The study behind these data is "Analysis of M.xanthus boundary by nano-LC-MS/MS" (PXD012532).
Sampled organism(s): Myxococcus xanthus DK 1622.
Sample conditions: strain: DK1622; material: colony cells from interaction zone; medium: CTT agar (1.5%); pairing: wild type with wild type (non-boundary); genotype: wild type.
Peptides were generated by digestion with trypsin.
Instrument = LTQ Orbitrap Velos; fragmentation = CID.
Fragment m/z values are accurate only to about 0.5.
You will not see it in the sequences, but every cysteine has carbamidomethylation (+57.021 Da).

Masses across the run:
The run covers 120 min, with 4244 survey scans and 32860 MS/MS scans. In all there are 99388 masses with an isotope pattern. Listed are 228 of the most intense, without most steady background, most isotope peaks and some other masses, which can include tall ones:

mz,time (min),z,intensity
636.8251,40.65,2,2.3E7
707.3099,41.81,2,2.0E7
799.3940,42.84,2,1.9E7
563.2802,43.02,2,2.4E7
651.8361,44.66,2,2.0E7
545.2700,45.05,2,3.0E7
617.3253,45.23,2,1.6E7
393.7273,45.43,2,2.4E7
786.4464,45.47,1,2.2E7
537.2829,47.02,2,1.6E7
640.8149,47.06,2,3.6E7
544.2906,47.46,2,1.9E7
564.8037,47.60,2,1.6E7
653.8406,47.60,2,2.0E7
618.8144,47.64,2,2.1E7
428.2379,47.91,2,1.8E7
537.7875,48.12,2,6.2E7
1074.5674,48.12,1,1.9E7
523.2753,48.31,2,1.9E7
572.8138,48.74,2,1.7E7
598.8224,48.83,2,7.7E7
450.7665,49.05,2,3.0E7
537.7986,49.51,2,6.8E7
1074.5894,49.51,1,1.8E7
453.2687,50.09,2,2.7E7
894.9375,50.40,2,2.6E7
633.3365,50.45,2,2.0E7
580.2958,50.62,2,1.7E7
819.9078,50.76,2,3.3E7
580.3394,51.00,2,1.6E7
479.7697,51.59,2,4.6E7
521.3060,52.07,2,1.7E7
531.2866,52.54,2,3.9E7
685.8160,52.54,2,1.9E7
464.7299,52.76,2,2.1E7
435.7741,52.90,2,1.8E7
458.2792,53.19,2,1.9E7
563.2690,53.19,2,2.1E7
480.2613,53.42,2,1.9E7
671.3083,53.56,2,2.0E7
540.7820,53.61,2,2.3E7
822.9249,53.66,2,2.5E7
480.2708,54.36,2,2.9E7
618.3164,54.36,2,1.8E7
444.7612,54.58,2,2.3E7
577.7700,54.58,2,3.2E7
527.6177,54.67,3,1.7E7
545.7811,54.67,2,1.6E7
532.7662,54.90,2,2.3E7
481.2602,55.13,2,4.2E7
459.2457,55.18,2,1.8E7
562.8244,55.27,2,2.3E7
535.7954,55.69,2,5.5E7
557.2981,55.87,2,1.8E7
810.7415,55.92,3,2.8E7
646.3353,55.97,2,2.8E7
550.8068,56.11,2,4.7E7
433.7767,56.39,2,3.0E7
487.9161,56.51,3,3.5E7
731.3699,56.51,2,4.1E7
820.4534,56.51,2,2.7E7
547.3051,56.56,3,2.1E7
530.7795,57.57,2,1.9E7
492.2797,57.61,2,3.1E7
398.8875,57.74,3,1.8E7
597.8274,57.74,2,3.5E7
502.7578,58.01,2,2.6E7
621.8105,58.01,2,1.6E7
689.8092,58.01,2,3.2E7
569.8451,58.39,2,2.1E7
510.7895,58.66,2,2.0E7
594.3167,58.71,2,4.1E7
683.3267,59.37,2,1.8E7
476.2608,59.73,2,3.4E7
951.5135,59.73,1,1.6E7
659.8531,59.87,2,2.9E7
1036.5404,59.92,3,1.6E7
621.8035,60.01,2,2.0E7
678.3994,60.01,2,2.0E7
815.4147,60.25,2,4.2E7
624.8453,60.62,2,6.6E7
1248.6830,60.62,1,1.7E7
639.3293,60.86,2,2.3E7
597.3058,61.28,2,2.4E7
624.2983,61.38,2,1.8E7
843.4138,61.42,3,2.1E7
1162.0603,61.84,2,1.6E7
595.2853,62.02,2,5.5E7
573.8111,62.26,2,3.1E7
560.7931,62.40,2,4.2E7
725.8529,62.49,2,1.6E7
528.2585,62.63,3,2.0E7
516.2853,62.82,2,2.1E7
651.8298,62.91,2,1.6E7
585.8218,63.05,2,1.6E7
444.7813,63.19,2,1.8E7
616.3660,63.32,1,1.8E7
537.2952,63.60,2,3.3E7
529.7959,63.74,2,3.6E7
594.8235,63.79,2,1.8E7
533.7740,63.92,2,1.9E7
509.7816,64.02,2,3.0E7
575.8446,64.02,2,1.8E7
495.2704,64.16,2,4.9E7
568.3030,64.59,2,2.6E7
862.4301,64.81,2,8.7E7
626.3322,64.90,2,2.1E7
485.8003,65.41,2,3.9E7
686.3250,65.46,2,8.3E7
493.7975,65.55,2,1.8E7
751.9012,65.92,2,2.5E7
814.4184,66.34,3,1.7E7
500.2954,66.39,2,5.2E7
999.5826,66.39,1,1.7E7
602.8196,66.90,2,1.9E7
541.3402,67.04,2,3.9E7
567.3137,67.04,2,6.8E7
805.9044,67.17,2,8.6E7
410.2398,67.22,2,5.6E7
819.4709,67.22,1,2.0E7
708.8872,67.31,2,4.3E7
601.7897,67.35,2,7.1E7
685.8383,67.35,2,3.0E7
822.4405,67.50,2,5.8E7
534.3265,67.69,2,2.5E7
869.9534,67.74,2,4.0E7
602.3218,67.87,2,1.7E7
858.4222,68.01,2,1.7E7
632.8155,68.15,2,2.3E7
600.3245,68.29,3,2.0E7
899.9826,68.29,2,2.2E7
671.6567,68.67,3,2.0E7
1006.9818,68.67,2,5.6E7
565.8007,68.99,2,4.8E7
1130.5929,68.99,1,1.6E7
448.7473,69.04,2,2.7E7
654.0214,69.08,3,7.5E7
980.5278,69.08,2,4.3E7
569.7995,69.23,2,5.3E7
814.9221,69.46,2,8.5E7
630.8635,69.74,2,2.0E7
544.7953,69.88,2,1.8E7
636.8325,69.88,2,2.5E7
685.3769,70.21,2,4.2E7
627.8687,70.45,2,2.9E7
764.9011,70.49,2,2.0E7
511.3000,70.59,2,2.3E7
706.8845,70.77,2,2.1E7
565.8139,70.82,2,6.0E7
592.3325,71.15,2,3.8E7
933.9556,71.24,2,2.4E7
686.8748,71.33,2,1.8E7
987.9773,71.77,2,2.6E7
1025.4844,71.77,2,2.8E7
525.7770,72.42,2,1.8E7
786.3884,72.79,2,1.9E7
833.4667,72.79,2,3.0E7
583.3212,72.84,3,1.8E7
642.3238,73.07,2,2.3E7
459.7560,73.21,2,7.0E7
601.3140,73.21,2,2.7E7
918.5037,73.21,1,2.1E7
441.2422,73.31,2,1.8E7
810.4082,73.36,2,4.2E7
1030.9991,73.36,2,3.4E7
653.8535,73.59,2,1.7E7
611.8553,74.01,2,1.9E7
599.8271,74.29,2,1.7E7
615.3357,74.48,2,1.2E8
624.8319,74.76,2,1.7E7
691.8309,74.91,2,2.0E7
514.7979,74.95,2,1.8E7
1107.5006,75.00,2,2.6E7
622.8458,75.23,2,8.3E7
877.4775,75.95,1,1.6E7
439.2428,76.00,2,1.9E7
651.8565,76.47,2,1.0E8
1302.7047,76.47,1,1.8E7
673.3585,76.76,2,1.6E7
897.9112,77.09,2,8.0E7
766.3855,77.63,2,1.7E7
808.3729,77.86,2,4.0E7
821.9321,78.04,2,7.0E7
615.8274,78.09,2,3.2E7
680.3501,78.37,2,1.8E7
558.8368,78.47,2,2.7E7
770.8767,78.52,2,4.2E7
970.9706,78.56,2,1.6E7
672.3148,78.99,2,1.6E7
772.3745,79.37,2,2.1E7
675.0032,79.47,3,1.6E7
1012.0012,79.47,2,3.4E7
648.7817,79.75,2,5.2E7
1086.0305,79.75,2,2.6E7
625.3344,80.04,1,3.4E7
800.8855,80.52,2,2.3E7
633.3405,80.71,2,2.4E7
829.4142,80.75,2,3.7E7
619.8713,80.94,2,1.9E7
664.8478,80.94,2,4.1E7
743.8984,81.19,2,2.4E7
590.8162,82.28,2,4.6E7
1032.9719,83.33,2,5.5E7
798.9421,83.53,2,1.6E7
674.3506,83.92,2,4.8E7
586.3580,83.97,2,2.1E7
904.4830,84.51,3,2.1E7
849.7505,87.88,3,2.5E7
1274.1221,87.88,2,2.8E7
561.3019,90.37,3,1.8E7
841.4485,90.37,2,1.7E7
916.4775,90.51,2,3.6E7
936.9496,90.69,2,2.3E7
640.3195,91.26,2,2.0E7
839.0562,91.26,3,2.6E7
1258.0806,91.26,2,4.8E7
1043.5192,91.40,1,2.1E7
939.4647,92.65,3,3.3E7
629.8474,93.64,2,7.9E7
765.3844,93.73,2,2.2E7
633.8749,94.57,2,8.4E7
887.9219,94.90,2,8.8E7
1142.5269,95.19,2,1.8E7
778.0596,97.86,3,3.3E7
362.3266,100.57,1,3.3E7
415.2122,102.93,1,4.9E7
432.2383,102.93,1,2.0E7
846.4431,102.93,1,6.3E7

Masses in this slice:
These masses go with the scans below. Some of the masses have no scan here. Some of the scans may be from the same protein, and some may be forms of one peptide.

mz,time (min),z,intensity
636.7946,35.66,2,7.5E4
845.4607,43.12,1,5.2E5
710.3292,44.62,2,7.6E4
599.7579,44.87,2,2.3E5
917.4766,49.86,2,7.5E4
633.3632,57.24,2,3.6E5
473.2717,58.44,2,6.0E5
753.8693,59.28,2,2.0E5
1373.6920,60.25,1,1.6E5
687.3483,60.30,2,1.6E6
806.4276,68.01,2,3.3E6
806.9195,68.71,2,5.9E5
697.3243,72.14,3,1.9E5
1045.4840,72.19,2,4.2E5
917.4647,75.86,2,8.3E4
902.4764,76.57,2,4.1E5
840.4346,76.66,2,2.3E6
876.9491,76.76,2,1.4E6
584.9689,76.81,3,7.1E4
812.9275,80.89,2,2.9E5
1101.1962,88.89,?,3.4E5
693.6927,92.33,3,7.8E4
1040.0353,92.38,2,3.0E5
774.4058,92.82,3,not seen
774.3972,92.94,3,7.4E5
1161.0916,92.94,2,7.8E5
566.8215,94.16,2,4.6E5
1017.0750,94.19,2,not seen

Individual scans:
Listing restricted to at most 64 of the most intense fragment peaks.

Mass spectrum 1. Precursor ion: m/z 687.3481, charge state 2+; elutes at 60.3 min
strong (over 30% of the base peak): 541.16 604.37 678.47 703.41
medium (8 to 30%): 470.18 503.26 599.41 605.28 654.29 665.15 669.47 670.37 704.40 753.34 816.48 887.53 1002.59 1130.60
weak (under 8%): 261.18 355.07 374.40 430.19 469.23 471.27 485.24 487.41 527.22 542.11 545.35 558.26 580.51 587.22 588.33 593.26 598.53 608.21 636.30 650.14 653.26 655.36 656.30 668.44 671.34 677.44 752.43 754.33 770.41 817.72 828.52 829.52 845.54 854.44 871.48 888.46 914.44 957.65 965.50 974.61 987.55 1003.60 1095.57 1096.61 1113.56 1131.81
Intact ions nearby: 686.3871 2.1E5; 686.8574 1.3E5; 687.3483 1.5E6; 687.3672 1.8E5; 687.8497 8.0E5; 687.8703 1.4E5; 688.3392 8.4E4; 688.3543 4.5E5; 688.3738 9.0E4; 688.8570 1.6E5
Candidates, best first: {"QDQDALVTELNK": "99%"}
Source protein: Pectinacetylesterase (MXAN_5485, Q1D145)
Identified fragments: 261.18 is y2, 355.07 is b3-NH3, 469.23 is b4-H2O, 470.18 is b4-NH3, 471.27 is b4-NH3 M+1, 485.24 is y4-H2O, 503.26 is y4, 541.16 is b5-NH3, 542.11 is b5-NH3 M+1, 558.26 is b5, 587.22 is y5-NH3, 604.37 is y5, 605.28 is y5 M+1, 653.26 is b6-H2O, 654.29 is b6-NH3, 655.36 is b6-NH3 M+1, 671.34 is b6, 678.47 is precursor-H2O^2+, 703.41 is y6, 704.40 is y6 M+1, 752.43 is b7-H2O, 753.34 is b7-NH3, 754.33 is b7-NH3 M+1, 770.41 is b7, 816.48 is y7, 854.44 is b8-NH3, 871.48 is b8, 887.53 is y8, 888.46 is y8 M+1, 1002.59 is y9, 1003.60 is y9 M+1, 1095.57 is b10-H2O, 1096.61 is b10-NH3, 1130.60 is y10

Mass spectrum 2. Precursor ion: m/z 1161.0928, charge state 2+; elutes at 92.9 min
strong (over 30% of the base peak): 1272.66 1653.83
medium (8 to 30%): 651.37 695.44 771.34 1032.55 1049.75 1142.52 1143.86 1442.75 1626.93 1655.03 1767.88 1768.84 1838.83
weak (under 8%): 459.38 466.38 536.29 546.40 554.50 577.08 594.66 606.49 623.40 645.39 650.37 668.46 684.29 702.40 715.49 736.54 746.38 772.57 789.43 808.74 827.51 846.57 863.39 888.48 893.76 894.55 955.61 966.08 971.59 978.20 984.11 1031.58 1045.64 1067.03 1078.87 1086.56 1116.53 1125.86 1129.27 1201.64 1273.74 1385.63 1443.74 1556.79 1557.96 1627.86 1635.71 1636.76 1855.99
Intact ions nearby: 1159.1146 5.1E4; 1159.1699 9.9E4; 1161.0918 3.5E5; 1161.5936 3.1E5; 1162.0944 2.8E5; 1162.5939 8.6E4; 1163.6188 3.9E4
Candidates, best first: {"AGLLGAANPNGIADDYITQFTAK": "99%"}
Source protein: Pectinacetylesterase (MXAN_5485, Q1D145)
Identified fragments: 466.38 is y4, 536.29 is b7-H2O, 554.50 is b7, 650.37 is b8-H2O, 651.37 is b8-NH3, 668.46 is b8, 695.44 is y6, 827.51 is y15^2+, 955.61 is y18^2+, 971.59 is y8, 984.11 is y19^2+, 1031.58 is b12-H2O, 1032.55 is b12-NH3, 1049.75 is b12, 1086.56 is y9, 1125.86 is y22^2+, 1201.64 is y10, 1272.66 is y11, 1273.74 is y11 M+1, 1442.75 is y13, 1443.74 is y13 M+1, 1556.79 is y14, 1557.96 is y14 M+1, 1626.93 is b17, 1627.86 is b17 M+1, 1653.83 is y15, 1655.03 is y15 M+1, 1767.88 is y16, 1768.84 is y16 M+1, 1838.83 is y17, 1855.99 is b19

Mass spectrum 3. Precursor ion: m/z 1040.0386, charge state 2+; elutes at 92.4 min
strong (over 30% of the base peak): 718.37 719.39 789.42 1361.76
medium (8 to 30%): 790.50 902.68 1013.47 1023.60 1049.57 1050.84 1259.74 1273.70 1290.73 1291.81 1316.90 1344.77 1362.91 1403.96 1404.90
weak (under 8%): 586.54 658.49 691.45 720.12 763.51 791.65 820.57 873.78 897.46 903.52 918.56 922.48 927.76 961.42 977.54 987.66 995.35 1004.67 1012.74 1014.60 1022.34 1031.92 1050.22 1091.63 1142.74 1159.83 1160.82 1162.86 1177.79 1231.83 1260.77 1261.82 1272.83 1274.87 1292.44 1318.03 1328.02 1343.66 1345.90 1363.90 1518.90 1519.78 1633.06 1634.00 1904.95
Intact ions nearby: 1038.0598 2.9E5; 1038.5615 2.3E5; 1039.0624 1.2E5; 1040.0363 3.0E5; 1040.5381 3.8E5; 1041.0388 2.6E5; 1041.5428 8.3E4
Candidates, best first: {"GYLLNDSGPIFLAPNANFR": "99%"}
Source protein: Pectinacetylesterase (MXAN_5485, Q1D145)
Identified fragments: 658.49 is b6-H2O, 718.37 is y6, 719.39 is y6 M+1, 763.51 is b7, 789.42 is y7, 790.50 is y7 M+1, 820.57 is b8, 902.68 is y8, 903.52 is y8 M+1, 1013.47 is b10-NH3, 1014.60 is b10-NH3 M+1, 1049.57 is y9, 1259.74 is y11, 1260.77 is y11 M+1, 1272.83 is b12-H2O, 1273.70 is b12-NH3, 1274.87 is b12-NH3 M+1, 1290.73 is b12, 1291.81 is b12 M+1, 1316.90 is y12, 1318.03 is y12 M+1, 1343.66 is b13-H2O, 1344.77 is b13-NH3, 1345.90 is b13-NH3 M+1, 1361.76 is b13, 1362.91 is b13 M+1, 1403.96 is y13, 1404.90 is y13 M+1, 1518.90 is y14, 1519.78 is y14 M+1, 1904.95 is b18

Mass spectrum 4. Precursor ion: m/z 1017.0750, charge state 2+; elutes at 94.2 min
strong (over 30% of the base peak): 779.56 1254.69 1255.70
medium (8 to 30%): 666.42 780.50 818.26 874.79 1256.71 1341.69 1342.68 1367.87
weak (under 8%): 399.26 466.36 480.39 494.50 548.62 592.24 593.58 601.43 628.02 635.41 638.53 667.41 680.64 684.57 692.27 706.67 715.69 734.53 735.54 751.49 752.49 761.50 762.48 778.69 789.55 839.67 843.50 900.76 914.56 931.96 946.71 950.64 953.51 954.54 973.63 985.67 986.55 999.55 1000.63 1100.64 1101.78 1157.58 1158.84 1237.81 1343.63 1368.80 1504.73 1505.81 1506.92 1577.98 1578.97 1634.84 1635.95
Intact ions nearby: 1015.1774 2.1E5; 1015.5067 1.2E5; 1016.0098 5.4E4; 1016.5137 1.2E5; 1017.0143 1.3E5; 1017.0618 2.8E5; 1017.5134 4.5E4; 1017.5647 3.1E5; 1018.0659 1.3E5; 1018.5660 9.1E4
Candidates, best first: {"VWLGPLLPGDAAQNAELLR": "90%"}
Source protein: Membrane protein (MXAN_1621, Q1DBV0)
Identified fragments: 399.26 is b3, 601.43 is y5, 628.02 is y12^2+, 666.42 is b6, 667.41 is b6 M+1, 684.57 is y13^2+, 751.49 is a7, 761.50 is b7-H2O, 779.56 is b7, 780.50 is b7 M+1, 789.55 is y15^2+, 818.26 is y16^2+, 843.50 is y7, 874.79 is y17^2+, 914.56 is y8, 985.67 is y9, 1100.64 is y10, 1157.58 is y11, 1254.69 is y12, 1255.70 is y12 M+1, 1367.87 is y13, 1368.80 is y13 M+1, 1577.98 is y15, 1578.97 is y15 M+1, 1634.84 is y16

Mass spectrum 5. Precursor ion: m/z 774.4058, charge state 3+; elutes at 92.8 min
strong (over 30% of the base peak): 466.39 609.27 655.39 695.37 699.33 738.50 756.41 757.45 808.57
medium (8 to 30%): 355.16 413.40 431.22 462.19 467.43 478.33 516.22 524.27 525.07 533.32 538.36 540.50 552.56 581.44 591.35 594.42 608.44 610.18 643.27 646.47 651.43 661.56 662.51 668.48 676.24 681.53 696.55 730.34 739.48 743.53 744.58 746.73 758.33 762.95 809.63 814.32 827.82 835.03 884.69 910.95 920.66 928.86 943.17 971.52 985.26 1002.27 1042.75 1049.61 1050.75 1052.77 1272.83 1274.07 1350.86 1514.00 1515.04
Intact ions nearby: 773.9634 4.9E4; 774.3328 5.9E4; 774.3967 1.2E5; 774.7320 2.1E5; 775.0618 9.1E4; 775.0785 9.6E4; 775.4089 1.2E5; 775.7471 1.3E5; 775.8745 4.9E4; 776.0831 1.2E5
The same neutral mass as scan 2, in a different charge state and at about the same time. Shared peaks include scan 2's b8, b12, y4, y6, y8, y11 and y15^2+.
Candidates, best first: {"AGLLGAANPNGIADDYITQFTAK": "90%"}
Source protein: Pectinacetylesterase (MXAN_5485, Q1D145)
Identified fragments: 466.39 is y4, 467.43 is y4 M+1, 594.42 is y5, 609.27 is b14-H2O^2+, 651.43 is b8-NH3, 668.48 is b8, 676.24 is b15^2+, 695.37 is y6, 696.55 is y6 M+1, 808.57 is y7, 809.63 is y7 M+1, 814.32 is b17^2+, 827.82 is y15^2+, 884.69 is y16^2+, 928.86 is b19^2+, 971.52 is y8, 1002.27 is b20^2+, 1049.61 is b12, 1050.75 is b12 M+1, 1052.77 is b21^2+, 1272.83 is y11, 1350.86 is b15

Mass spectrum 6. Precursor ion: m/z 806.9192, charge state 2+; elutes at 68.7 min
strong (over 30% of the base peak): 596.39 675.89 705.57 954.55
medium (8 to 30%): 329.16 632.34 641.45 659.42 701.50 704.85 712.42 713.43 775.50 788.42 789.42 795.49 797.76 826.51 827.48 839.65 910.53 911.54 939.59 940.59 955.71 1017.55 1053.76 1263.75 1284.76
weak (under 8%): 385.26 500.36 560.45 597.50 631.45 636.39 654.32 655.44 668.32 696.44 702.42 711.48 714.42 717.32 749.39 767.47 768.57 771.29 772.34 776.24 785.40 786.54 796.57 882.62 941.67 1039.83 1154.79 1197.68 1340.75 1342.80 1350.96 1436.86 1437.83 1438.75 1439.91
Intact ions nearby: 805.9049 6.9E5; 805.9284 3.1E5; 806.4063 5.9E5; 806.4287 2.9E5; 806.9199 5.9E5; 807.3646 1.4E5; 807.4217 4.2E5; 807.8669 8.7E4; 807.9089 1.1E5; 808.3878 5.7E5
Candidates, best first: {"YVSPLVN(deam)GADPGLPGR": "98%"}
Source protein: Pectinacetylesterase (MXAN_5485, Q1D145)
Identified fragments: 329.16 is y3, 560.45 is b5, 596.39 is y6, 597.50 is y6 M+1, 631.45 is a6, 632.34 is y13^2+, 641.45 is b6-H2O, 659.42 is b6, 675.89 is y14^2+, 711.48 is y7, 797.76 is precursor-H2O^2+, 839.65 is y9, 954.55 is y10, 955.71 is y10 M+1, 1017.55 is b10, 1053.76 is y11, 1263.75 is y13, 1284.76 is b13, 1438.75 is b15, 1439.91 is b15 M+1

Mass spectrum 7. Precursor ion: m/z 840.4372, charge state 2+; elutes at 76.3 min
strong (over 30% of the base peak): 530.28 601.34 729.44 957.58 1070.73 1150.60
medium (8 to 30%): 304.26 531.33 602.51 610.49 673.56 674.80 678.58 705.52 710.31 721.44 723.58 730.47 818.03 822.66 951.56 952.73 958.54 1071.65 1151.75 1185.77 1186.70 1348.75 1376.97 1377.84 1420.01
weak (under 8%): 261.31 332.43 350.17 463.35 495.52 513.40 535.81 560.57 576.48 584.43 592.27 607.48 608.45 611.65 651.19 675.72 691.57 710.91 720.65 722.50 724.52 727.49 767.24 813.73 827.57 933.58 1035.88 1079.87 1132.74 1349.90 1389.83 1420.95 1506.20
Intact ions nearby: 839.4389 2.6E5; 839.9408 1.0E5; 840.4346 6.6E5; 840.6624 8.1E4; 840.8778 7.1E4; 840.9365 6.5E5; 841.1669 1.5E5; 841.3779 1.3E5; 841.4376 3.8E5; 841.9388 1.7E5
Candidates, best first: {"LHGSVTGGAVAGAAAQAGGK": "35%", "LHGSVTGAGVAGAAAQAGGK": "5%"}
Source protein: Uncharacterized protein (MXAN_5285, Q1D1N6), if the peptide is right
Identified fragments, taking the likeliest candidate: 261.31 is y3, 332.43 is y4, 513.40 is y6-H2O, 584.43 is y7-H2O, 673.56 is y8, 691.57 is b8-H2O, 1348.75 is b16, 1349.90 is b16 M+1, 1420.01 is b17, 1420.95 is b17 M+1

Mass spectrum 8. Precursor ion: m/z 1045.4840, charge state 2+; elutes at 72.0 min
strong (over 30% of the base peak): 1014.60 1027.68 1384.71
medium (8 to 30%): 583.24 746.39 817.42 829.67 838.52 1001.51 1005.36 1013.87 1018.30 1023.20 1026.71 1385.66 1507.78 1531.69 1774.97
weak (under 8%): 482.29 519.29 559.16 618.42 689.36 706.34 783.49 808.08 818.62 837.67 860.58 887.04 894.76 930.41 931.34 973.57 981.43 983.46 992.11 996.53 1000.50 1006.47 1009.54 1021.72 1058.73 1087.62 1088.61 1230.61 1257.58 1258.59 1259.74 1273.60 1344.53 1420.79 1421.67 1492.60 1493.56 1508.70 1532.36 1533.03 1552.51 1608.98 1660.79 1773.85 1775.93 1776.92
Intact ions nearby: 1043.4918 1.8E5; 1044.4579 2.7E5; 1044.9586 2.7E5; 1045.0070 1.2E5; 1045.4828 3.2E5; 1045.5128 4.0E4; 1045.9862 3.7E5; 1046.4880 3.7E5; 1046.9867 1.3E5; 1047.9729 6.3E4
Candidates, best first: {"MVAQEFPNDQLAYTGYSR": "99%"}
Source protein: Pectinacetylesterase (MXAN_5485, Q1D145)
Identified fragments: 482.29 is y4, 559.16 is b5, 583.24 is y5, 689.36 is b6-NH3, 706.34 is b6, 746.39 is y6, 817.42 is y7, 818.62 is y7 M+1, 1273.60 is b11, 1344.53 is b12, 1384.71 is y12, 1385.66 is y12 M+1, 1507.78 is b13, 1508.70 is b13 M+1, 1531.69 is y13, 1660.79 is y14

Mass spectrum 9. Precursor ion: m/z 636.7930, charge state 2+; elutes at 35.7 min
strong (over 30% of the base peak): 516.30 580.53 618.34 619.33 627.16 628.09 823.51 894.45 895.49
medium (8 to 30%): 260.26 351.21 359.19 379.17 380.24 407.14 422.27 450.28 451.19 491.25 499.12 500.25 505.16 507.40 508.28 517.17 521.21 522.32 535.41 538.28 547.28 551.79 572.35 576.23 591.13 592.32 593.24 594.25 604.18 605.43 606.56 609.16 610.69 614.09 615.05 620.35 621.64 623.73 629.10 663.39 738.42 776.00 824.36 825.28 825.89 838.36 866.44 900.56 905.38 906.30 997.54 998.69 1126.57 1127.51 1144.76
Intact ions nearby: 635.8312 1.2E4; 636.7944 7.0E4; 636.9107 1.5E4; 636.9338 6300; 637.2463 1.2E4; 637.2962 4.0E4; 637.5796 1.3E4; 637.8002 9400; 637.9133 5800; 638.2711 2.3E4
Candidates, best first: {"IGAHACQQMEK": "99%"}
Source protein: Pectinacetylesterase (MXAN_5485, Q1D145)
Identified fragments: 351.21 is a4, 379.17 is b4, 407.14 is y3, 450.28 is b5, 451.19 is b5 M+1, 516.30 is y8^2+, 535.41 is y4, 551.79 is y9^2+, 580.53 is y10^2+, 592.32 is b6-H2O, 628.09 is precursor-H2O^2+, 663.39 is y5, 738.42 is b7, 823.51 is y6, 824.36 is y6 M+1, 866.44 is b8, 894.45 is y7, 895.49 is y7 M+1, 997.54 is b9, 998.69 is b9 M+1, 1126.57 is b10, 1127.51 is b10 M+1

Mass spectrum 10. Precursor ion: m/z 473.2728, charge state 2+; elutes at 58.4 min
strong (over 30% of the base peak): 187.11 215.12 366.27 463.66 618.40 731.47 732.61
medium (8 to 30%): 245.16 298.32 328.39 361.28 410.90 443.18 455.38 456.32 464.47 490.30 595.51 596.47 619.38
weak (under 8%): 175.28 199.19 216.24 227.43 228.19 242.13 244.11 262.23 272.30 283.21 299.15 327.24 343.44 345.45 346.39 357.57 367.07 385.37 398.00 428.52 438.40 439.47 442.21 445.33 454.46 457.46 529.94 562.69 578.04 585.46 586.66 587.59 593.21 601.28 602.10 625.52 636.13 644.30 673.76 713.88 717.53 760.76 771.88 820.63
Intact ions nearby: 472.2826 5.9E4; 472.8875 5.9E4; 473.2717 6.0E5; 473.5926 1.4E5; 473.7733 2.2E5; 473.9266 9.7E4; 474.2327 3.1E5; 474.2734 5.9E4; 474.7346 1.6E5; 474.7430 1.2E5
Candidates, best first: {"TLLQEVSR": "99%"}
Source protein: Peptidase, M16 (Pitrilysin) family (MXAN_2092, Q1DAK2)
Identified fragments: 175.28 is y1, 187.11 is a2, 215.12 is b2, 245.16 is y2-NH3, 262.23 is y2, 328.39 is b3, 361.28 is y3, 366.27 is y6^2+, 438.40 is b4-H2O, 456.32 is b4, 457.46 is b4 M+1, 490.30 is y4, 585.46 is b5, 618.40 is y5, 619.38 is y5 M+1, 731.47 is y6, 732.61 is y6 M+1

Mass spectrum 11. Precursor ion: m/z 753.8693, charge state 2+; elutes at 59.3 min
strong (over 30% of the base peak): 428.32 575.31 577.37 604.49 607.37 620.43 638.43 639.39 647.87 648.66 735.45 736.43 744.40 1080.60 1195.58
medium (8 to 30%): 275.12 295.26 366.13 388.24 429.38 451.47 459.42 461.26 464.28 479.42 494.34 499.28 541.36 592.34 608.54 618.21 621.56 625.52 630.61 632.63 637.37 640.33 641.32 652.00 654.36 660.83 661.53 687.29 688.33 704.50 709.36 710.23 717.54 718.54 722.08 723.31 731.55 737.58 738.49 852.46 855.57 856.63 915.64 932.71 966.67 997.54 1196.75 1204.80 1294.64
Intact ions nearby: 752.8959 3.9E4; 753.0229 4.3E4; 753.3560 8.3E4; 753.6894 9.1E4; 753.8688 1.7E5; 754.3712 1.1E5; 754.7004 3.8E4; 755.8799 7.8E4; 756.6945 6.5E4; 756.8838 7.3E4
Candidates, best first: {"VLVDGGNNYNWQK": "99%"}
Source protein: Pectinacetylesterase (MXAN_5485, Q1D145)
Identified fragments: 275.12 is y2, 461.26 is y3, 541.36 is b6, 575.31 is y4, 637.37 is b7-H2O, 647.87 is y11^2+, 704.50 is y12^2+, 744.40 is precursor-H2O^2+, 852.46 is y6, 1080.60 is y9, 1195.58 is y10, 1196.75 is y10 M+1, 1294.64 is y11

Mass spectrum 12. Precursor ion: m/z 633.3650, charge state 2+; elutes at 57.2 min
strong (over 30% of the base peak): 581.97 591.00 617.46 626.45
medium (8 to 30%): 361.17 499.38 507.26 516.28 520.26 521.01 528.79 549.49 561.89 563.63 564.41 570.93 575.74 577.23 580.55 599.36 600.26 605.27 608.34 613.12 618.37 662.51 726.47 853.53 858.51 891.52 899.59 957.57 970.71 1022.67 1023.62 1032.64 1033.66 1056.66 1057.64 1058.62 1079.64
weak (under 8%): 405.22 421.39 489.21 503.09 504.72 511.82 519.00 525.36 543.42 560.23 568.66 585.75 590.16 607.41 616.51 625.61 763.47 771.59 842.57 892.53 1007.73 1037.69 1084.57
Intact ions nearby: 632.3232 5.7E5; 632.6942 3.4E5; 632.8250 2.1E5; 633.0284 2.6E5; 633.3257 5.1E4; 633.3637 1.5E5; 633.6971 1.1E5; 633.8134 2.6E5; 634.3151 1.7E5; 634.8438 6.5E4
Candidates, best first: unknown

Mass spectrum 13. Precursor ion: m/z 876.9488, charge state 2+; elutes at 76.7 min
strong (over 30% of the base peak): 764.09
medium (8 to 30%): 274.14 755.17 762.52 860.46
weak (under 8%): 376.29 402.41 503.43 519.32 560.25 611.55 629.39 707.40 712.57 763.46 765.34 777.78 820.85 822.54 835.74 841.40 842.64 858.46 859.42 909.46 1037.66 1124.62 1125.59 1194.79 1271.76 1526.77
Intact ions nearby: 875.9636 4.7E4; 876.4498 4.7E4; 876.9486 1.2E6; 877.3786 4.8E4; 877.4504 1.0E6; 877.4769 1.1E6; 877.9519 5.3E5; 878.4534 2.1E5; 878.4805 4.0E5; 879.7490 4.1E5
Candidates, best first: {"LLPGTFSQSDFGTINR": "99%"}
Source protein: Pectinacetylesterase (MXAN_5485, Q1D145)
Identified fragments: 503.43 is y4, 707.40 is y6, 755.17 is y14-H2O^2+, 764.09 is y14^2+, 820.85 is y15^2+, 822.54 is y7, 909.46 is y8, 1124.62 is y10, 1125.59 is y10 M+1, 1526.77 is y14

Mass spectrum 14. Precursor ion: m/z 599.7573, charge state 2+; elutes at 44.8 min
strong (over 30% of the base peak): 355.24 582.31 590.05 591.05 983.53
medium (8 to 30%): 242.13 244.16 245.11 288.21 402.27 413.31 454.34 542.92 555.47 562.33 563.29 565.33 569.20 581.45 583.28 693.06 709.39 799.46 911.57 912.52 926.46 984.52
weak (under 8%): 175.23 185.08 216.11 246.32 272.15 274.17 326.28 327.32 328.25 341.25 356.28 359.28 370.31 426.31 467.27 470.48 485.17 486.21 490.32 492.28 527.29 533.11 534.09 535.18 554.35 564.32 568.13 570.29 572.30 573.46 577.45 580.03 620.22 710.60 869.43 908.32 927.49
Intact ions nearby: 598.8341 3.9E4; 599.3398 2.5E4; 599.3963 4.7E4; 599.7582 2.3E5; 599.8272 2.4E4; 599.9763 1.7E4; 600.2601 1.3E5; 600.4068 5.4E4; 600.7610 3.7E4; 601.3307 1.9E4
Candidates, best first: {"NTGGCFCGAVR": "99%"}
Source protein: CENP-V/GFA domain-containing protein (MXAN_5524, Q1D106)
Identified fragments: 175.23 is y1, 216.11 is b2, 245.11 is a3, 274.17 is y2, 327.32 is y3-H2O, 355.24 is y6^2+, 402.27 is y4, 490.32 is b5, 492.28 is y9^2+, 542.92 is y10^2+, 562.33 is y5, 591.05 is precursor-H2O^2+, 620.22 is b6-NH3, 709.39 is y6, 869.43 is y7, 908.32 is b9-NH3, 926.46 is y8, 927.49 is y8 M+1, 983.53 is y9, 984.52 is y9 M+1

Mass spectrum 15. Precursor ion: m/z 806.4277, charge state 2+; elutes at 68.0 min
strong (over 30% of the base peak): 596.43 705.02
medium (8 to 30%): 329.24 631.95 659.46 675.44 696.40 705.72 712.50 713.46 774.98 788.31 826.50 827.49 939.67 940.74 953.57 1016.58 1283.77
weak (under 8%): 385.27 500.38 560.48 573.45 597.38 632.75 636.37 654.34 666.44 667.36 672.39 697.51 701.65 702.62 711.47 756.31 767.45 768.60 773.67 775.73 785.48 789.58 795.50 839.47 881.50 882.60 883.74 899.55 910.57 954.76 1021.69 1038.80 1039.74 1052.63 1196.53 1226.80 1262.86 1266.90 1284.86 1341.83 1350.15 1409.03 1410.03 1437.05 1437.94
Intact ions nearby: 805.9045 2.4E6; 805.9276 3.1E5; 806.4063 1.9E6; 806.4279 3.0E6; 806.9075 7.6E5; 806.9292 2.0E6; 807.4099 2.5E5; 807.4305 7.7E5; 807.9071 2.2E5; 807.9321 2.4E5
Compared with scan 6, the neutral mass is about 0.98 Da lighter. The peaks in common include that scan's b5, b6, y3, y6, y7, y9, y13^2+ and y14^2+.
Candidates, best first: {"YVSPLVNGADPGLPGR": "98%"}
Source protein: Pectinacetylesterase (MXAN_5485, Q1D145)
Identified fragments: 329.24 is y3, 560.48 is b5, 596.43 is y6, 597.38 is y6 M+1, 631.95 is y13^2+, 659.46 is b6, 675.44 is y14^2+, 711.47 is y7, 839.47 is y9, 953.57 is y10, 954.76 is y10 M+1, 1016.58 is b10, 1052.63 is y11, 1262.86 is y13, 1283.77 is b13, 1284.86 is b13 M+1

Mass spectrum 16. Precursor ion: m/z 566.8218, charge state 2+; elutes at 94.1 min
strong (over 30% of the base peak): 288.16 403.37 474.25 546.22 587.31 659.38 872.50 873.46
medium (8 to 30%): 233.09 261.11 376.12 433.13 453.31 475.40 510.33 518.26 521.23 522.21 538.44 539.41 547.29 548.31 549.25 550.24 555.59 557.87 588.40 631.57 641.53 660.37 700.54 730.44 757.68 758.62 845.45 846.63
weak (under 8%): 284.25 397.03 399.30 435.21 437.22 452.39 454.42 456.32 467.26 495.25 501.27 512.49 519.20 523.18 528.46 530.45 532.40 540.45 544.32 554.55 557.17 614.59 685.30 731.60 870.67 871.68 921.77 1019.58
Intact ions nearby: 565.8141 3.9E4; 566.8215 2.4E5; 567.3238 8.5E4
Candidates, best first: {"LFDGLLADLR": "99%"}
Source protein: DUF1844 domain-containing protein (MXAN_5089, Q1D280)
Identified fragments: 233.09 is a2, 261.11 is b2, 288.16 is y2, 376.12 is b3, 403.37 is y3, 433.13 is b4, 456.32 is y4-H2O, 474.25 is y4, 475.40 is y4 M+1, 510.33 is y9^2+, 518.26 is a5, 546.22 is b5, 547.29 is b5 M+1, 557.87 is precursor-H2O^2+, 587.31 is y5, 588.40 is y5 M+1, 659.38 is b6, 660.37 is b6 M+1, 700.54 is y6, 730.44 is b7, 731.60 is b7 M+1, 845.45 is b8, 846.63 is b8 M+1, 872.50 is y8, 873.46 is y8 M+1, 1019.58 is y9

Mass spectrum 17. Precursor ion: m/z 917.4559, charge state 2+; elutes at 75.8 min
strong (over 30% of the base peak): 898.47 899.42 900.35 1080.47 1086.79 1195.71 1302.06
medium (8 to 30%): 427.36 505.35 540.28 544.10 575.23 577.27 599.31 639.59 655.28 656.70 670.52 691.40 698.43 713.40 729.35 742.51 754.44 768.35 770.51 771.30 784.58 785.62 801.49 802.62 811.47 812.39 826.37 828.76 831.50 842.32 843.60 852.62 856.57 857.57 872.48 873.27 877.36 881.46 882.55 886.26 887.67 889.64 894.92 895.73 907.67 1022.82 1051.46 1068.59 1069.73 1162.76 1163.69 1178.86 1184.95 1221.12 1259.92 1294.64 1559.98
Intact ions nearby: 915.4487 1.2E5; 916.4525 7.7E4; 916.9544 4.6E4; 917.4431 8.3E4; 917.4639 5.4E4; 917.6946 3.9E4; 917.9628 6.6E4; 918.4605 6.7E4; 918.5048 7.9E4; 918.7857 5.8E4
Relative to scan 11, this peptide measures about 327.17 Da heavier. The peaks in common include scan 11's y4, y9, y10 and y11.
Candidates, best first: {"IVDVLVDGGNNYNWQK": "99%"}
Source protein: Pectinacetylesterase (MXAN_5485, Q1D145)
Identified fragments: 427.36 is b4, 540.28 is b5, 575.23 is y4, 639.59 is b6, 754.44 is b7, 811.47 is b8, 1080.47 is y9, 1195.71 is y10, 1294.64 is y11

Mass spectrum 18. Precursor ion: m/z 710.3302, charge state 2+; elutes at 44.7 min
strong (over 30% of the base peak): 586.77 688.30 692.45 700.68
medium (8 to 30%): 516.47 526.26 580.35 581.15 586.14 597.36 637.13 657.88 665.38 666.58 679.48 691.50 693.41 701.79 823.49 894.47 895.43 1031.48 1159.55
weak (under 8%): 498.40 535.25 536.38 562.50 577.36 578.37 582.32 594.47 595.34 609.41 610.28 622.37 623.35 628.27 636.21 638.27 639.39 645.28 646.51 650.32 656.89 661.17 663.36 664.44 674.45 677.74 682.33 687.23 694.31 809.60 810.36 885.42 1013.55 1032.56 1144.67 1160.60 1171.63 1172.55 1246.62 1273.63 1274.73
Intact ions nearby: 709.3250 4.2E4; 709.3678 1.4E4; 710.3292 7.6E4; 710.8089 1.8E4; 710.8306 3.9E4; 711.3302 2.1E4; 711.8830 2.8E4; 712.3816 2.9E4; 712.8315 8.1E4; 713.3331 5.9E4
Relative to scan 9, this peptide measures about 147.07 Da heavier. The peaks in common include that scan's y4, y5, y6, y7 and y8^2+. Moved by the same mass: scan 9's b4 to 526.26 (b5 here), b5 to 597.36 (b6 here), b7 to 885.42 (b8 here), b9 to 1144.67 (b10 here), b10 to 1273.63 (b11 here).
Candidates, best first: {"FIGAHACQQMEK": "99%"}
Source protein: Pectinacetylesterase (MXAN_5485, Q1D145)
Identified fragments: 516.47 is y8^2+, 526.26 is b5, 535.25 is y4, 580.35 is y10^2+ or b6-NH3, 597.36 is b6, 645.28 is y5-H2O, 663.36 is y5, 823.49 is y6, 885.42 is b8, 894.47 is y7, 895.43 is y7 M+1, 1031.48 is y8, 1032.56 is y8 M+1, 1144.67 is b10, 1159.55 is y10, 1160.60 is y10 M+1, 1273.63 is b11, 1274.73 is b11 M+1

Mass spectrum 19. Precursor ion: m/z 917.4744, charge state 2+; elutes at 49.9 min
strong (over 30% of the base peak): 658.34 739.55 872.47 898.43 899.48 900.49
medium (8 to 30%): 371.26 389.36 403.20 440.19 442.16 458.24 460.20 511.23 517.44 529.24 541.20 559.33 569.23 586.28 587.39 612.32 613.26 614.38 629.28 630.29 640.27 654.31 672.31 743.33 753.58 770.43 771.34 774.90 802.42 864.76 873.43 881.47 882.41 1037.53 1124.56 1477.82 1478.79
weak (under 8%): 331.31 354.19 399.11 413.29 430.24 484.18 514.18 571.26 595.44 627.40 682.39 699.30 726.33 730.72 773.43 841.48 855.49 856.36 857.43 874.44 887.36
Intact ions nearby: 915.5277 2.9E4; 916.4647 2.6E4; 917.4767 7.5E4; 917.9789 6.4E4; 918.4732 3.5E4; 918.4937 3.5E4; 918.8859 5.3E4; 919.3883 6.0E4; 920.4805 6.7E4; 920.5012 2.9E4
Candidates, best first: {"TALAPQQSPVAAQTHAGVS": "90%"}
Source protein: Membrane protein (MXAN_1621, Q1DBV0)
Identified fragments: 571.26 is y6, 699.30 is y7, 739.55 is y15^2+, 770.43 is y8, 774.90 is y16^2+, 841.48 is y9, 1037.53 is y11, 1124.56 is y12, 1477.82 is y15, 1478.79 is y15 M+1

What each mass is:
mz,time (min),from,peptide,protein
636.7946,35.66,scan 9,IGAHACQQMEK,Pectinacetylesterase (Q1D145)
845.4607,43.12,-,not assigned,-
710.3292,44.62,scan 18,FIGAHACQQMEK,Pectinacetylesterase (Q1D145)
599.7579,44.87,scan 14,NTGGCFCGAVR,CENP-V/GFA domain-containing protein (Q1D106)
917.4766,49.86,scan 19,TALAPQQSPVAAQTHAGVS,Membrane protein (Q1DBV0)
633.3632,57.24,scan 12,not assigned,-
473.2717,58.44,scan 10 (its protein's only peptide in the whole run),TLLQEVSR,"Peptidase, M16 (Pitrilysin) family (Q1DAK2) (rests on one peptide)"
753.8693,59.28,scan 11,VLVDGGNNYNWQK,Pectinacetylesterase (Q1D145)
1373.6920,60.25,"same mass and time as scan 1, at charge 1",QDQDALVTELNK,Pectinacetylesterase (Q1D145)
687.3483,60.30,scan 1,QDQDALVTELNK,Pectinacetylesterase (Q1D145)
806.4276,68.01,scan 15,YVSPLVNGADPGLPGR,Pectinacetylesterase (Q1D145)
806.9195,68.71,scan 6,YVSPLVN(deam)GADPGLPGR,Pectinacetylesterase (Q1D145)
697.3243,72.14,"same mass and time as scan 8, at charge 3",MVAQEFPNDQLAYTGYSR,Pectinacetylesterase (Q1D145)
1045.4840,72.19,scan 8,MVAQEFPNDQLAYTGYSR,Pectinacetylesterase (Q1D145)
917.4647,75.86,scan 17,IVDVLVDGGNNYNWQK,Pectinacetylesterase (Q1D145)
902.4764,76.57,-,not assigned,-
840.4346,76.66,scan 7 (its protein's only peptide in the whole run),LHGSVTGGAVAGAAAQAGGK (only a guess),"Uncharacterized protein (Q1D1N6), if the peptide is right (rests on one peptide)"
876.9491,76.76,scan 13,LLPGTFSQSDFGTINR,Pectinacetylesterase (Q1D145)
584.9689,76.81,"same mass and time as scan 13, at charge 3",LLPGTFSQSDFGTINR,Pectinacetylesterase (Q1D145)
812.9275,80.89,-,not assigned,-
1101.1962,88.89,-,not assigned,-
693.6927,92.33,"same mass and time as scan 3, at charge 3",GYLLNDSGPIFLAPNANFR,Pectinacetylesterase (Q1D145)
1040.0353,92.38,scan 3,GYLLNDSGPIFLAPNANFR,Pectinacetylesterase (Q1D145)
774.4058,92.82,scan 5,AGLLGAANPNGIADDYITQFTAK,Pectinacetylesterase (Q1D145)
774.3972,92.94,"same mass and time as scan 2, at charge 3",AGLLGAANPNGIADDYITQFTAK,Pectinacetylesterase (Q1D145)
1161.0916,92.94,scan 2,AGLLGAANPNGIADDYITQFTAK,Pectinacetylesterase (Q1D145)
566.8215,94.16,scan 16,LFDGLLADLR,DUF1844 domain-containing protein (Q1D280)
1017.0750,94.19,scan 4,VWLGPLLPGDAAQNAELLR,Membrane protein (Q1DBV0)

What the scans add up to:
- Scans 1, 2, 3, 5, 6, 8, 9, 11, 13, 15, 17 and 18: 10 peptides of Pectinacetylesterase (MXAN_5485, Q1D145). These scans cover residues 28-43, 89-127, 223-241, 261-294, 321-332 and 357-368 of its 436 residues.
- Scans 4 and 19: 2 peptides of Membrane protein (MXAN_1621, Q1DBV0). These scans cover residues 239-257 and 276-294 of its 294 residues.